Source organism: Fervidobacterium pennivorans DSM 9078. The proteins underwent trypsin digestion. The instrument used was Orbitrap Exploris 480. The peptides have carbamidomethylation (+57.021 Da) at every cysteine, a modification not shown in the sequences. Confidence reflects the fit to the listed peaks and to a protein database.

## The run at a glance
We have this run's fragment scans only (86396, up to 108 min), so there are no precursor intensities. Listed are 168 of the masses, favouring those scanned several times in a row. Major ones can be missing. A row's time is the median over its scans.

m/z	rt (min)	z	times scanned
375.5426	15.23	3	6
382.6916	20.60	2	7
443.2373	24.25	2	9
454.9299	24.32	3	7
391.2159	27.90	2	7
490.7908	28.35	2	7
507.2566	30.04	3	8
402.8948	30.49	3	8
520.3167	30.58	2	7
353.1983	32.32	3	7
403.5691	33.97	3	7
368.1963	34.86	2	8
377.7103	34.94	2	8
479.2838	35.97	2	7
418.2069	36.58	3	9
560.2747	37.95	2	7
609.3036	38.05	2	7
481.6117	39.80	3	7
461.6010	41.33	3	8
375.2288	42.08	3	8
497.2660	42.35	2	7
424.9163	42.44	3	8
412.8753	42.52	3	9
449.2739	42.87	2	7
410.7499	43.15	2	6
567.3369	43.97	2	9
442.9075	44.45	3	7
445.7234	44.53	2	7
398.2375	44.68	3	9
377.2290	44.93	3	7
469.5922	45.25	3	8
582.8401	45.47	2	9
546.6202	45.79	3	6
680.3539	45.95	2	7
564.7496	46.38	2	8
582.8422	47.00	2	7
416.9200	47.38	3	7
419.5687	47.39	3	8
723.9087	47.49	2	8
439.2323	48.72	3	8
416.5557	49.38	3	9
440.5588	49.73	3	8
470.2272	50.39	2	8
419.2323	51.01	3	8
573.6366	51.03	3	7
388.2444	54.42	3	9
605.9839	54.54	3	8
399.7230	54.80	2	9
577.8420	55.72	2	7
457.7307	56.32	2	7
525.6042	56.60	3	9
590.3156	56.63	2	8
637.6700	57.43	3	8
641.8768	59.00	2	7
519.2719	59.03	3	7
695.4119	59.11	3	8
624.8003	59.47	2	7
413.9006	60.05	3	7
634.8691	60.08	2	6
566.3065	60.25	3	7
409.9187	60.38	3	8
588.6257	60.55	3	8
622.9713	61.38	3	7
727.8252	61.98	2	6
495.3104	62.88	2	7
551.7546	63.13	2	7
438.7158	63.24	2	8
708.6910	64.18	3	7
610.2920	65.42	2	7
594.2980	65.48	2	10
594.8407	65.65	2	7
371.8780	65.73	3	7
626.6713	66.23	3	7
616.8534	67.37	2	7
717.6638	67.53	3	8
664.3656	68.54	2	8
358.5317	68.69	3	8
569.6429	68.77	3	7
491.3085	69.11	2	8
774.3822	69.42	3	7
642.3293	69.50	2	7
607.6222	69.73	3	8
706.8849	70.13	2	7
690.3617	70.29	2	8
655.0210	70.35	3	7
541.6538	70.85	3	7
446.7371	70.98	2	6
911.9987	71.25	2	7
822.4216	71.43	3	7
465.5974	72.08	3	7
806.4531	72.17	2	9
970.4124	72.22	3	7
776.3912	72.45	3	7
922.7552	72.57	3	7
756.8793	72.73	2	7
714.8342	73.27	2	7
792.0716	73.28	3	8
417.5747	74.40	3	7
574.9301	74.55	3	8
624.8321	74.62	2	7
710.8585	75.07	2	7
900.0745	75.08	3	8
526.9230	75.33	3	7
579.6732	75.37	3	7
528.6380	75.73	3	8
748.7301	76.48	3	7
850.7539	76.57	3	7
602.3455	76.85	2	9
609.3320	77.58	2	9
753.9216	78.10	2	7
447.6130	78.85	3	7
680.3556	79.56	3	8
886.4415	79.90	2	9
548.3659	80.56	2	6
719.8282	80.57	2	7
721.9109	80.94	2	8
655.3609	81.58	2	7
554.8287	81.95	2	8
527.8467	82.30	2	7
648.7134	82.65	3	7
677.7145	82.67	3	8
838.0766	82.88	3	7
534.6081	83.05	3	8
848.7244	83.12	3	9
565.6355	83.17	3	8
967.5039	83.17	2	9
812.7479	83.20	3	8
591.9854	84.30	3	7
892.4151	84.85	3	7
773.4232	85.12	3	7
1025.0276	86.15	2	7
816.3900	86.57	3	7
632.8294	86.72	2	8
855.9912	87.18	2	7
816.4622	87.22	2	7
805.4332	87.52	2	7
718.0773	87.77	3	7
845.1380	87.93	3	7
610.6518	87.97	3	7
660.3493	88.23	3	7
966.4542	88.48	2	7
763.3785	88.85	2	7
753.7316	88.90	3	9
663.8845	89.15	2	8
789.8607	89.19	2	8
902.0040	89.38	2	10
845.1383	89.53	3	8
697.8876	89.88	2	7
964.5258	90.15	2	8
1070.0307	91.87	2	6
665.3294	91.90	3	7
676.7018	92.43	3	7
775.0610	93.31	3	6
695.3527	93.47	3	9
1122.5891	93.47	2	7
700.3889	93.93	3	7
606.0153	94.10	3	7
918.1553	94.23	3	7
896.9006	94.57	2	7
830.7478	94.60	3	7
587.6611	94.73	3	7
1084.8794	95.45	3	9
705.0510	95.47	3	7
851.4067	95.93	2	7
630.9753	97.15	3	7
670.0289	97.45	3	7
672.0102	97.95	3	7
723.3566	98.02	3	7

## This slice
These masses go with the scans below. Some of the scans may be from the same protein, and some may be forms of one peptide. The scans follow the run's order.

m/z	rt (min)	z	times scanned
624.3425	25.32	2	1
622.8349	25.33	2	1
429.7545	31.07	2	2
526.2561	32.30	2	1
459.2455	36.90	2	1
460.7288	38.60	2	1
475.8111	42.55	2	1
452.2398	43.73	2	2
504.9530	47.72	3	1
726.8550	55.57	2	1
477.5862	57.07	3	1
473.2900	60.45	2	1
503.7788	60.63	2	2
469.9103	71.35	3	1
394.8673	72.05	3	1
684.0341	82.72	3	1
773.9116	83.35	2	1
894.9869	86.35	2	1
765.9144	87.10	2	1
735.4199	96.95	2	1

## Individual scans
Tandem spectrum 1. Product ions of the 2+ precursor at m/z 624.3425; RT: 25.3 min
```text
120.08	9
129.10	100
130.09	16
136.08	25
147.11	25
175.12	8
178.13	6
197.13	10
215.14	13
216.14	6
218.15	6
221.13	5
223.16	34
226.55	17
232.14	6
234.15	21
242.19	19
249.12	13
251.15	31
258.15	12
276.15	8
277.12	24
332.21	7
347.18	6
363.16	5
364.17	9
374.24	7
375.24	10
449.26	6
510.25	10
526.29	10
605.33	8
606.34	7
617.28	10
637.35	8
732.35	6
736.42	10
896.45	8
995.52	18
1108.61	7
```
Candidate peptides: {"HLVTNAVYAEK with an M+3 precursor": "80%", "anything else": "20%"}
Fragment annotation: 147.11 y1; 276.15 y2; 510.25 y4; 251.15 b2; 129.10 y1-H2O; 130.09 y1-NH3; 258.15 y2-H2O; 332.21 b3-H2O; 223.16 a2; 136.08 Y immonium

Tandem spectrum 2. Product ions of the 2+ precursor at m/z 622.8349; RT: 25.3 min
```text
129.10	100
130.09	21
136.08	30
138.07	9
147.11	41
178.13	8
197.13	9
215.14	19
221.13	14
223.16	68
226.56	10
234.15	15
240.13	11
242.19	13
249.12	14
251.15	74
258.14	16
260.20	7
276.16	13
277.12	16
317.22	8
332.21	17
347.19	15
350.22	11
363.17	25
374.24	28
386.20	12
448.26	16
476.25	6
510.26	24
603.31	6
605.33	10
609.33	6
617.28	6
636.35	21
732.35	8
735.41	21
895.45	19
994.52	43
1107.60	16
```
Candidate peptides: {"HLVTNAVYAEK": "99%"}
Fragment annotation: 147.11 y1; 276.16 y2; 510.26 y4; 609.33 y5; 895.45 y8; 994.52 y9; 1107.60 y10; 251.15 b2; 350.22 b3; 636.35 b6; 735.41 b7; 129.10 y1-H2O; 130.09 y1-NH3; 258.14 y2-H2O; 332.21 b3-H2O; 223.16 a2; 386.20 internal-VTNA; 136.08 Y immonium

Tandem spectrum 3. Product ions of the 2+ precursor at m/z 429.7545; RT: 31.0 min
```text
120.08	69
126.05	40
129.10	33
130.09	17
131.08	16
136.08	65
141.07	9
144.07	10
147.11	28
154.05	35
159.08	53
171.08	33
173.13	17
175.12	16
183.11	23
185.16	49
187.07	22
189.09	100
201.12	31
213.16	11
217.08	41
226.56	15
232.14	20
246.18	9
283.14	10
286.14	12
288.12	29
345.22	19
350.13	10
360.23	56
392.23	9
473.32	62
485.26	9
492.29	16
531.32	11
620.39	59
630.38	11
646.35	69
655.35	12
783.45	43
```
Candidate peptides: {"LVSALAER": "80%", "anything else": "20%"}
Fragment annotation: 175.12 y1; 646.35 y6; 213.16 b2; 185.16 a2

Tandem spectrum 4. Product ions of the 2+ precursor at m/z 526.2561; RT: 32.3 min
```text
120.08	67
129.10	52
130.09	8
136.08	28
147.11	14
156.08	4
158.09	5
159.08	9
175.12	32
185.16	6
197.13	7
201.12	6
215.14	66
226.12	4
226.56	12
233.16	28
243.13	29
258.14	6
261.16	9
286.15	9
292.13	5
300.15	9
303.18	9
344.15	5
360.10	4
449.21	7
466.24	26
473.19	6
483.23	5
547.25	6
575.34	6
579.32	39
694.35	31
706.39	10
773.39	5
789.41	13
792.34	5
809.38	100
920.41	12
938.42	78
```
Candidate peptides: {"IEDDIYQR": "99%"}
Fragment annotation: 175.12 y1; 303.18 y2; 466.24 y3; 579.32 y4; 694.35 y5; 809.38 y6; 938.42 y7; 243.13 b2; 473.19 b4; 158.09 y1-NH3; 286.15 y2-NH3; 449.21 y3-NH3; 792.34 y6-NH3; 920.41 y7-H2O; 215.14 a2; 292.13 internal-YQ; 344.15 internal-DDI; 360.10 internal-EDD; 136.08 Y immonium

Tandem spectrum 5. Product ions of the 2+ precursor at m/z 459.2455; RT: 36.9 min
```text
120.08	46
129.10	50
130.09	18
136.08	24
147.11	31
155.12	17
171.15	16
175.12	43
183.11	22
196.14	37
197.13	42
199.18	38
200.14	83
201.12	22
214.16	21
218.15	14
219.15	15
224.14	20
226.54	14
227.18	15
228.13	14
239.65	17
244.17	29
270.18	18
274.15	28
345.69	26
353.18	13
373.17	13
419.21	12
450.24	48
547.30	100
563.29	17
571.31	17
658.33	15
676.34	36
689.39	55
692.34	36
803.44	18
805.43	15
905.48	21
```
Candidate peptides: {"QLEPFQR": "95%"}
Fragment annotation: 175.12 y1; 450.24 y3; 547.30 y4; 274.15 y4++; 676.34 y5; 658.33 y5-H2O; 224.14 b2-H2O; 353.18 b3-H2O; 214.16 a2; 120.08 F immonium

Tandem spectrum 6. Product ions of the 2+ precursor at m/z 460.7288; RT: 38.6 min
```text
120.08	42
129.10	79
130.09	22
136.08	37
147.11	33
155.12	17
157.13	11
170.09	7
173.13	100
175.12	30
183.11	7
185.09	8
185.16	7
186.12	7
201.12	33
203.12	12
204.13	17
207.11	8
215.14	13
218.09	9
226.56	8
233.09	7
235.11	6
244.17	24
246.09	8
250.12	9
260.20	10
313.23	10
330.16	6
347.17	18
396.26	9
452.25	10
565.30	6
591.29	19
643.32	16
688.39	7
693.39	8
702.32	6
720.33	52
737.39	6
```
Candidate peptides: {"SIEMIGDR": "50%", "anything else": "50%"}
Fragment annotation: 175.12 y1; 347.17 y3; 591.29 y5; 720.33 y6; 201.12 b2; 330.16 b3; 702.32 y6-H2O; 183.11 b2-H2O; 173.13 a2

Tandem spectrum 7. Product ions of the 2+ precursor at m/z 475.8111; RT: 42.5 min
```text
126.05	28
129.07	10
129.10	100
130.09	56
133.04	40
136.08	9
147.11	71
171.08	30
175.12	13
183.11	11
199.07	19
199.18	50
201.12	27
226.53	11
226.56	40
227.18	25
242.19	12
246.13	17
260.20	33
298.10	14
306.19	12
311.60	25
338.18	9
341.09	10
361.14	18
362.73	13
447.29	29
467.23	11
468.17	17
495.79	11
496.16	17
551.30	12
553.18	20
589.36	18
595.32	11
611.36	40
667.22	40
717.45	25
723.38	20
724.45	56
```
Candidate peptides: {"LIISHLVR": "90%"}
Fragment annotation: 175.12 y1; 611.36 y5; 306.19 y5++; 724.45 y6; 362.73 y6++; 227.18 b2; 199.18 a2; 338.18 internal-ISH

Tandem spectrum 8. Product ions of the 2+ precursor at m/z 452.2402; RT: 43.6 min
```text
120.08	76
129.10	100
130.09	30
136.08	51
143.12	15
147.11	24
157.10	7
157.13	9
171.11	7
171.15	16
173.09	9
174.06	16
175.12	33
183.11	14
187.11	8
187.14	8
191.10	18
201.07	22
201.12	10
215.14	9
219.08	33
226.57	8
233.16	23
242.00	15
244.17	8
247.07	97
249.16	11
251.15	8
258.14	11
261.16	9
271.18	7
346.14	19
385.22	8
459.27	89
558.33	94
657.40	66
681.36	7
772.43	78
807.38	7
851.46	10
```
Candidate peptides: {"MDVVGNLR": "99%"}
Fragment annotation: 175.12 y1; 459.27 y4; 558.33 y5; 657.40 y6; 772.43 y7; 247.07 b2; 346.14 b3; 271.18 y2-NH3; 385.22 y3-NH3; 219.08 a2; 129.10 internal-VG-CO; 157.10 internal-VG

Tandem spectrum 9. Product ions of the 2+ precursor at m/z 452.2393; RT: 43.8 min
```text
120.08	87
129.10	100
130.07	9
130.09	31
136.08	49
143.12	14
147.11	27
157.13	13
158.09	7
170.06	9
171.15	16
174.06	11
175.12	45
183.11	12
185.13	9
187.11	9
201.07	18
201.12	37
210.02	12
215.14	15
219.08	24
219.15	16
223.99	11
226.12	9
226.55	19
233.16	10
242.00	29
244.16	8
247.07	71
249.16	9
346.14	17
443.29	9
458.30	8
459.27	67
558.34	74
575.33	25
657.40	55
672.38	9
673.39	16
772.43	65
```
The same precursor as scan 8 and at about the same time. Recurring here: that scan's b2, b3, y1, y4, y5, y6 and y7.
Candidate peptides: {"MDVVGNLR": "99%"}
Fragment annotation: 175.12 y1; 459.27 y4; 558.34 y5; 657.40 y6; 772.43 y7; 247.07 b2; 346.14 b3; 158.09 y1-NH3; 219.08 a2

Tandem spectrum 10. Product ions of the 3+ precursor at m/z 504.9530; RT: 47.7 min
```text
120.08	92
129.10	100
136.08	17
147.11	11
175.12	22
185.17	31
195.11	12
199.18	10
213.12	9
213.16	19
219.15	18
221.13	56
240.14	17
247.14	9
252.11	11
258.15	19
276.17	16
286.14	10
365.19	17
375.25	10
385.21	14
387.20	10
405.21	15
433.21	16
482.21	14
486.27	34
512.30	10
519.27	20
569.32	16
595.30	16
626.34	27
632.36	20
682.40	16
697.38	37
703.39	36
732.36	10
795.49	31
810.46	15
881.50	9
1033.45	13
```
Candidate peptides: {"HNIPGLALANSIHR": "99%"}
Fragment annotation: 175.12 y1; 512.30 y4; 626.34 y5; 697.38 y6; 810.46 y7; 881.50 y8; 252.11 b2; 365.19 b3; 519.27 b5; 703.39 b7

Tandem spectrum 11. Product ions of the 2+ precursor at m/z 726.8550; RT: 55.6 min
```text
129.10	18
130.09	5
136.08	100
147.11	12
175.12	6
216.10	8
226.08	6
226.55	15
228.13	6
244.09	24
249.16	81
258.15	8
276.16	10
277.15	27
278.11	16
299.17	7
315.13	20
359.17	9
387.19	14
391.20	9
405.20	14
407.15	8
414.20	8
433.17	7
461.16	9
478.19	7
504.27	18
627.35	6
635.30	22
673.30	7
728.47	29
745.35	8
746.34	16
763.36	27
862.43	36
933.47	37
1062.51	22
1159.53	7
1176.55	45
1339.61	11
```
Candidate peptides: {"IYNEAVQMVEEK": "99%"}
Fragment annotation: 147.11 y1; 276.16 y2; 405.20 y3; 504.27 y4; 635.30 y5; 763.36 y6; 862.43 y7; 933.47 y8; 1062.51 y9; 1176.55 y10; 1339.61 y11; 277.15 b2; 391.20 b3; 129.10 y1-H2O; 130.09 y1-NH3; 258.15 y2-H2O; 387.19 y3-H2O; 745.35 y6-H2O; 746.34 y6-NH3; 249.16 a2; 216.10 internal-NE-CO; 226.08 internal-NE-H2O; 228.13 internal-VQ; 244.09 internal-NE; 278.11 internal-YN; 299.17 internal-AVQ; 315.13 internal-NEA; 359.17 internal-VQM; 407.15 internal-YNE; 414.20 internal-NEAV; 478.19 internal-YNEA; 136.08 Y immonium

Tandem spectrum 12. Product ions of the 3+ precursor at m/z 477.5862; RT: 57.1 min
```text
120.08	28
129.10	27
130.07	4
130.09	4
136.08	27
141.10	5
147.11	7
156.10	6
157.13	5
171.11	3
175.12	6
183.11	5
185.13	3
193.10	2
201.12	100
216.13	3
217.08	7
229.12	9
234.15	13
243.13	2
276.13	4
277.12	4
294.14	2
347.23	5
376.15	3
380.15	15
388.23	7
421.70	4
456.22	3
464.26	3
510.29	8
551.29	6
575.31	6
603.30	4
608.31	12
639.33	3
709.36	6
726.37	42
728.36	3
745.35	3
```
Candidate peptides: {"FKIFGETGYNVR": "90%"}
Fragment annotation: 175.12 y1; 388.23 y3; 551.29 y4; 608.31 y5; 709.36 y6; 120.08 F immonium; 136.08 Y immonium

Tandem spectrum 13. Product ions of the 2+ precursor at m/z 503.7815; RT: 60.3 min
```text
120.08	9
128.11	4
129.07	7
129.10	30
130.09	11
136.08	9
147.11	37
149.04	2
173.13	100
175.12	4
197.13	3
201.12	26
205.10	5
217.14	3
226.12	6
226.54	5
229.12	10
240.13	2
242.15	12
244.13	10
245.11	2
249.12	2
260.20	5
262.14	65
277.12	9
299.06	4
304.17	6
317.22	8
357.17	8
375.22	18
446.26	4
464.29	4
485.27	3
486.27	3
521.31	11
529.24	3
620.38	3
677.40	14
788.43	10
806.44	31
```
Candidate peptides: {"SIEGVGFGLK": "99%"}
Fragment annotation: 147.11 y1; 260.20 y2; 317.22 y3; 464.29 y4; 521.31 y5; 620.38 y6; 677.40 y7; 806.44 y8; 201.12 b2; 129.10 y1-H2O; 130.09 y1-NH3; 788.43 y8-H2O; 173.13 a2; 205.10 internal-GF; 304.17 internal-VGF; 120.08 F immonium

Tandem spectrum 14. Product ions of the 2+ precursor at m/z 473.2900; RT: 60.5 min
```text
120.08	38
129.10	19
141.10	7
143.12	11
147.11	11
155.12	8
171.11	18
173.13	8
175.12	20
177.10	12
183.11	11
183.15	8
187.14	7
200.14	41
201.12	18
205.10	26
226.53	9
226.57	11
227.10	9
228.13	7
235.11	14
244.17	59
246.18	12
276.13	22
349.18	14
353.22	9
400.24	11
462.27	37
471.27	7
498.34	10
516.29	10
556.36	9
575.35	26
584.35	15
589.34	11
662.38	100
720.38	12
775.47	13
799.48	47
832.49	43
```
Candidate peptides: {"LGISIISSR": "99%"}
Fragment annotation: 175.12 y1; 349.18 y3; 462.27 y4; 575.35 y5; 662.38 y6; 775.47 y7; 832.49 y8; 171.11 b2; 353.22 b4-H2O; 143.12 a2

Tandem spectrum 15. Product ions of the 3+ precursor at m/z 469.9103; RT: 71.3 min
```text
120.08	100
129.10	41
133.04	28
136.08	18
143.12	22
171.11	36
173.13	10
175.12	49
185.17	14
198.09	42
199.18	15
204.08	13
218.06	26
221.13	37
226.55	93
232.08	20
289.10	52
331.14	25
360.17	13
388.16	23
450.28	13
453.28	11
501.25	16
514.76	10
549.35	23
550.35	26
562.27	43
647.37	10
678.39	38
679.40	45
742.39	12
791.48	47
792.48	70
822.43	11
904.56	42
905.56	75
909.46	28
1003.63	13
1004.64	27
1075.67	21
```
Candidate peptides: {"TFIHSFISNWR": "90%"}
Fragment annotation: 175.12 y1; 562.27 y4; 822.43 y6; 909.46 y7; 514.76 y8-H2O++; 221.13 a2; 388.16 internal-SNW; 120.08 F immonium
Probable co-eluting peptide: IGCAVIIEVFKR, charge 3, m/z 468.94; its peaks: 171.11 b2; 331.14 b3; 450.28 y3; 501.25 b5; 549.35 y4; 678.39 y5; 791.48 y6; 904.56 y7; 1003.63 y8

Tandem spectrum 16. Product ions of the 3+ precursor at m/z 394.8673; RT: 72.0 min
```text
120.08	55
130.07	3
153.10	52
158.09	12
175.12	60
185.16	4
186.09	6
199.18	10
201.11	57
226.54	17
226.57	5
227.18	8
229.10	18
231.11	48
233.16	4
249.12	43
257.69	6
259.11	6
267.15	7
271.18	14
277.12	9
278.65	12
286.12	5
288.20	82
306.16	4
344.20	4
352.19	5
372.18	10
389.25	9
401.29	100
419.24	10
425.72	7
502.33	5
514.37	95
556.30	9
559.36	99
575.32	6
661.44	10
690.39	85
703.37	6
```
Candidate peptides: {"NAFFFHLMR": "99%"}
Fragment annotation: 175.12 y1; 306.16 y2; 419.24 y3; 556.30 y4; 278.65 y4++; 703.37 y5; 352.19 y5++; 425.72 y6++; 158.09 a2; 120.08 F immonium

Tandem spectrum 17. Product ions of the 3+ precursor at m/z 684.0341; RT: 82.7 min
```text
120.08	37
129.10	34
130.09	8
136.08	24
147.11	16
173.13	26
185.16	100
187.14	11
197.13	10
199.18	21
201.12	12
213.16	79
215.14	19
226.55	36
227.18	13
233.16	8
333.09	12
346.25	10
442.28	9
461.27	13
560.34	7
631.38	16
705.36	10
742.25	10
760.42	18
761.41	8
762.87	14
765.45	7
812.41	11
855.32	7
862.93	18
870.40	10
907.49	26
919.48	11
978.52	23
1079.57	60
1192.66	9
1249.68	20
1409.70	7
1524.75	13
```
Candidate peptides: {"VLLTVDCGITAFEAVDKAK": "99%"}
Fragment annotation: 147.11 y1; 346.25 y3; 461.27 y4; 560.34 y5; 631.38 y6; 760.42 y7; 907.49 y8; 978.52 y9; 1079.57 y10; 1192.66 y11; 1249.68 y12; 1409.70 y13; 705.36 y13++; 1524.75 y14; 762.87 y14++; 812.41 y15++; 862.93 y16++; 919.48 y17++; 213.16 b2; 129.10 y1-H2O; 130.09 y1-NH3; 201.12 y2-NH3; 185.16 a2; 187.14 internal-LT-CO; 197.13 internal-LT-H2O; 199.18 internal-LL-CO; 215.14 internal-LT; 227.18 internal-LL; 333.09 internal-DCG; 120.08 F immonium

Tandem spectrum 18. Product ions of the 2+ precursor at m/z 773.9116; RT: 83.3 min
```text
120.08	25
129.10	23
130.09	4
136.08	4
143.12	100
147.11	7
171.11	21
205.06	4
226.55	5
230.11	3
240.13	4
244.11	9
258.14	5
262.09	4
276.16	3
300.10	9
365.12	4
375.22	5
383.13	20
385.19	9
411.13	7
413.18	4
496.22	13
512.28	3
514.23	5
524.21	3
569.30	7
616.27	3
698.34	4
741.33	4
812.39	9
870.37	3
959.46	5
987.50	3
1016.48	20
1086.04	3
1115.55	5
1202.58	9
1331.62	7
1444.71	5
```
Candidate peptides: {"M(ox)GESGLQLNLIDLK": "60%", "anything else": "40%"}
Fragment annotation: 147.11 y1; 375.22 y3; 205.06 b2; 129.10 y1-H2O; 130.09 y1-NH3

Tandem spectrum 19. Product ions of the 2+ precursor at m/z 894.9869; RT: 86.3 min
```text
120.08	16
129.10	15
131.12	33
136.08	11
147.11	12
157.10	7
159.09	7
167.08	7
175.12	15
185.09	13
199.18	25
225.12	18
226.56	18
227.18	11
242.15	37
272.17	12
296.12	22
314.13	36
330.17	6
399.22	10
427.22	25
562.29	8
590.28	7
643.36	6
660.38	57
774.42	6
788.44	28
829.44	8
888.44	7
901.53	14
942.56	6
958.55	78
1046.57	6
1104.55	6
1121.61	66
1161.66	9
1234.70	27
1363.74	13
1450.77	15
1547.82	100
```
Candidate peptides: {"IQPSELYGLQPQFLR": "99%"}
Fragment annotation: 175.12 y1; 660.38 y5; 788.44 y6; 901.53 y7; 958.55 y8; 1121.61 y9; 1234.70 y10; 1363.74 y11; 1450.77 y12; 1547.82 y13; 774.42 y13++; 242.15 b2; 888.44 b8; 643.36 y5-NH3; 829.44 y14-H2O++; 225.12 b2-NH3; 157.10 internal-PS-CO; 167.08 internal-PS-H2O; 185.09 internal-PS; 296.12 internal-PSE-H2O; 314.13 internal-PSE; 330.17 internal-SEL; 427.22 internal-PSEL; 590.28 internal-PSELY; 120.08 F immonium; 136.08 Y immonium

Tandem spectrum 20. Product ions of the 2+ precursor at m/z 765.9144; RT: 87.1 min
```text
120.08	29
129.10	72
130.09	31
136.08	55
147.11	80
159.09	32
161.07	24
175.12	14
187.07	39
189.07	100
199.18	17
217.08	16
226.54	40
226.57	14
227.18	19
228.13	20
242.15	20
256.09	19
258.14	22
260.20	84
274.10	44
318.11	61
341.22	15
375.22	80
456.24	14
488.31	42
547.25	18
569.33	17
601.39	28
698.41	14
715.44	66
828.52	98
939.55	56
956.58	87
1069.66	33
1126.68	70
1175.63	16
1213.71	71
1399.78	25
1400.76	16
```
Candidate peptides: {"MGESGLQLNLIDLK": "99%"}
Fragment annotation: 147.11 y1; 260.20 y2; 375.22 y3; 488.31 y4; 601.39 y5; 715.44 y6; 828.52 y7; 956.58 y8; 1069.66 y9; 1126.68 y10; 1213.71 y11; 1399.78 y13; 189.07 b2; 318.11 b3; 129.10 y1-H2O; 130.09 y1-NH3; 698.41 y6-NH3; 939.55 y8-NH3; 161.07 a2; 187.07 internal-GE; 199.18 internal-LI-CO; 217.08 internal-ES; 227.18 internal-LI; 228.13 internal-LN; 242.15 internal-LQ; 256.09 internal-GES-H2O; 258.14 internal-SGL; 274.10 internal-GES

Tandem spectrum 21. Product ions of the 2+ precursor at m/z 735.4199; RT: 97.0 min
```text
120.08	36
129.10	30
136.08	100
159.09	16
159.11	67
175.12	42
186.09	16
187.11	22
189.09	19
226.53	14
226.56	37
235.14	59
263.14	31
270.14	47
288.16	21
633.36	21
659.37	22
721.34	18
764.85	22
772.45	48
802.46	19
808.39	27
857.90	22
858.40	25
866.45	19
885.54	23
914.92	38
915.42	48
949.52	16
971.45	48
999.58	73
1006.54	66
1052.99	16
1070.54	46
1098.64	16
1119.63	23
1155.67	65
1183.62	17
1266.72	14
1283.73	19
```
Candidate peptides: {"SVQGVNIIELLER": "99%"}
Fragment annotation: 175.12 y1; 659.37 y5; 772.45 y6; 885.54 y7; 999.58 y8; 1098.64 y9; 1155.67 y10; 1283.73 y11; 187.11 b2; 633.36 y11-H2O++; 159.11 a2
Probable co-eluting peptide: TSVIGFFNVIAM(ox)R, charge 2, m/z 735.89; its peaks: 189.09 b2; 288.16 b3; 866.45 y7; 1070.54 y9; 1183.62 y10

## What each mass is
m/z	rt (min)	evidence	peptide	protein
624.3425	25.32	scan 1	HLVTNAVYAEK with an M+3 precursor (uncertain)	Single-stranded-DNA-specific exonuclease RecJ (H9UB96), if the peptide is right
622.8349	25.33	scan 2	HLVTNAVYAEK	Single-stranded-DNA-specific exonuclease RecJ (H9UB96)
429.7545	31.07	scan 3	LVSALAER (uncertain)	Single-stranded-DNA-specific exonuclease RecJ (H9UB96), if the peptide is right
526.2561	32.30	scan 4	IEDDIYQR	Single-stranded-DNA-specific exonuclease RecJ (H9UB96)
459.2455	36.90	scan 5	QLEPFQR	Single-stranded-DNA-specific exonuclease RecJ (H9UB96)
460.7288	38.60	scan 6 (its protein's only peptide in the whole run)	SIEMIGDR (uncertain)	DMT(Drug/metabolite transporter) superfamily permease (H9UD08), if the peptide is right (rests on one peptide)
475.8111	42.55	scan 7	LIISHLVR	Single-stranded-DNA-specific exonuclease RecJ (H9UB96)
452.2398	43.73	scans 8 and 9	MDVVGNLR	Single-stranded-DNA-specific exonuclease RecJ (H9UB96)
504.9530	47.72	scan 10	HNIPGLALANSIHR	Single-stranded-DNA-specific exonuclease RecJ (H9UB96)
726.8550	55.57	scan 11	IYNEAVQMVEEK	Single-stranded-DNA-specific exonuclease RecJ (H9UB96)
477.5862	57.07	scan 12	FKIFGETGYNVR	Single-stranded-DNA-specific exonuclease RecJ (H9UB96)
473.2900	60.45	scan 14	LGISIISSR	Single-stranded-DNA-specific exonuclease RecJ (H9UB96)
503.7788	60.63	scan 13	SIEGVGFGLK	Single-stranded-DNA-specific exonuclease RecJ (H9UB96)
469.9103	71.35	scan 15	TFIHSFISNWR	Single-stranded-DNA-specific exonuclease RecJ (H9UB96)
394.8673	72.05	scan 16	NAFFFHLMR	Single-stranded-DNA-specific exonuclease RecJ (H9UB96)
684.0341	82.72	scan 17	VLLTVDCGITAFEAVDKAK	Single-stranded-DNA-specific exonuclease RecJ (H9UB96)
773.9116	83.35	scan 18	M(ox)GESGLQLNLIDLK (uncertain)	Single-stranded-DNA-specific exonuclease RecJ (H9UB96), if the peptide is right
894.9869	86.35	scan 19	IQPSELYGLQPQFLR	Single-stranded-DNA-specific exonuclease RecJ (H9UB96)
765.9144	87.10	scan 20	MGESGLQLNLIDLK	Single-stranded-DNA-specific exonuclease RecJ (H9UB96)
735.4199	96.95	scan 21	SVQGVNIIELLER	Single-stranded-DNA-specific exonuclease RecJ (H9UB96)

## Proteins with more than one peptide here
- Scans 2, 4, 5, 7, 8, 9, 10, 11, 12, 13, 14, 15, 16, 17, 19, 20 and 21: 16 peptides of Single-stranded-DNA-specific exonuclease RecJ (Ferpe_0661, H9UB96). These scans cover residues 135-153, 264-272, 327-338, 390-402, 492-503, 512-558, 571-581, 593-600, 624-632, 656-669, 674-684 and 796-810 of its 986 residues. Scans 1, 3 and 18 may belong here too.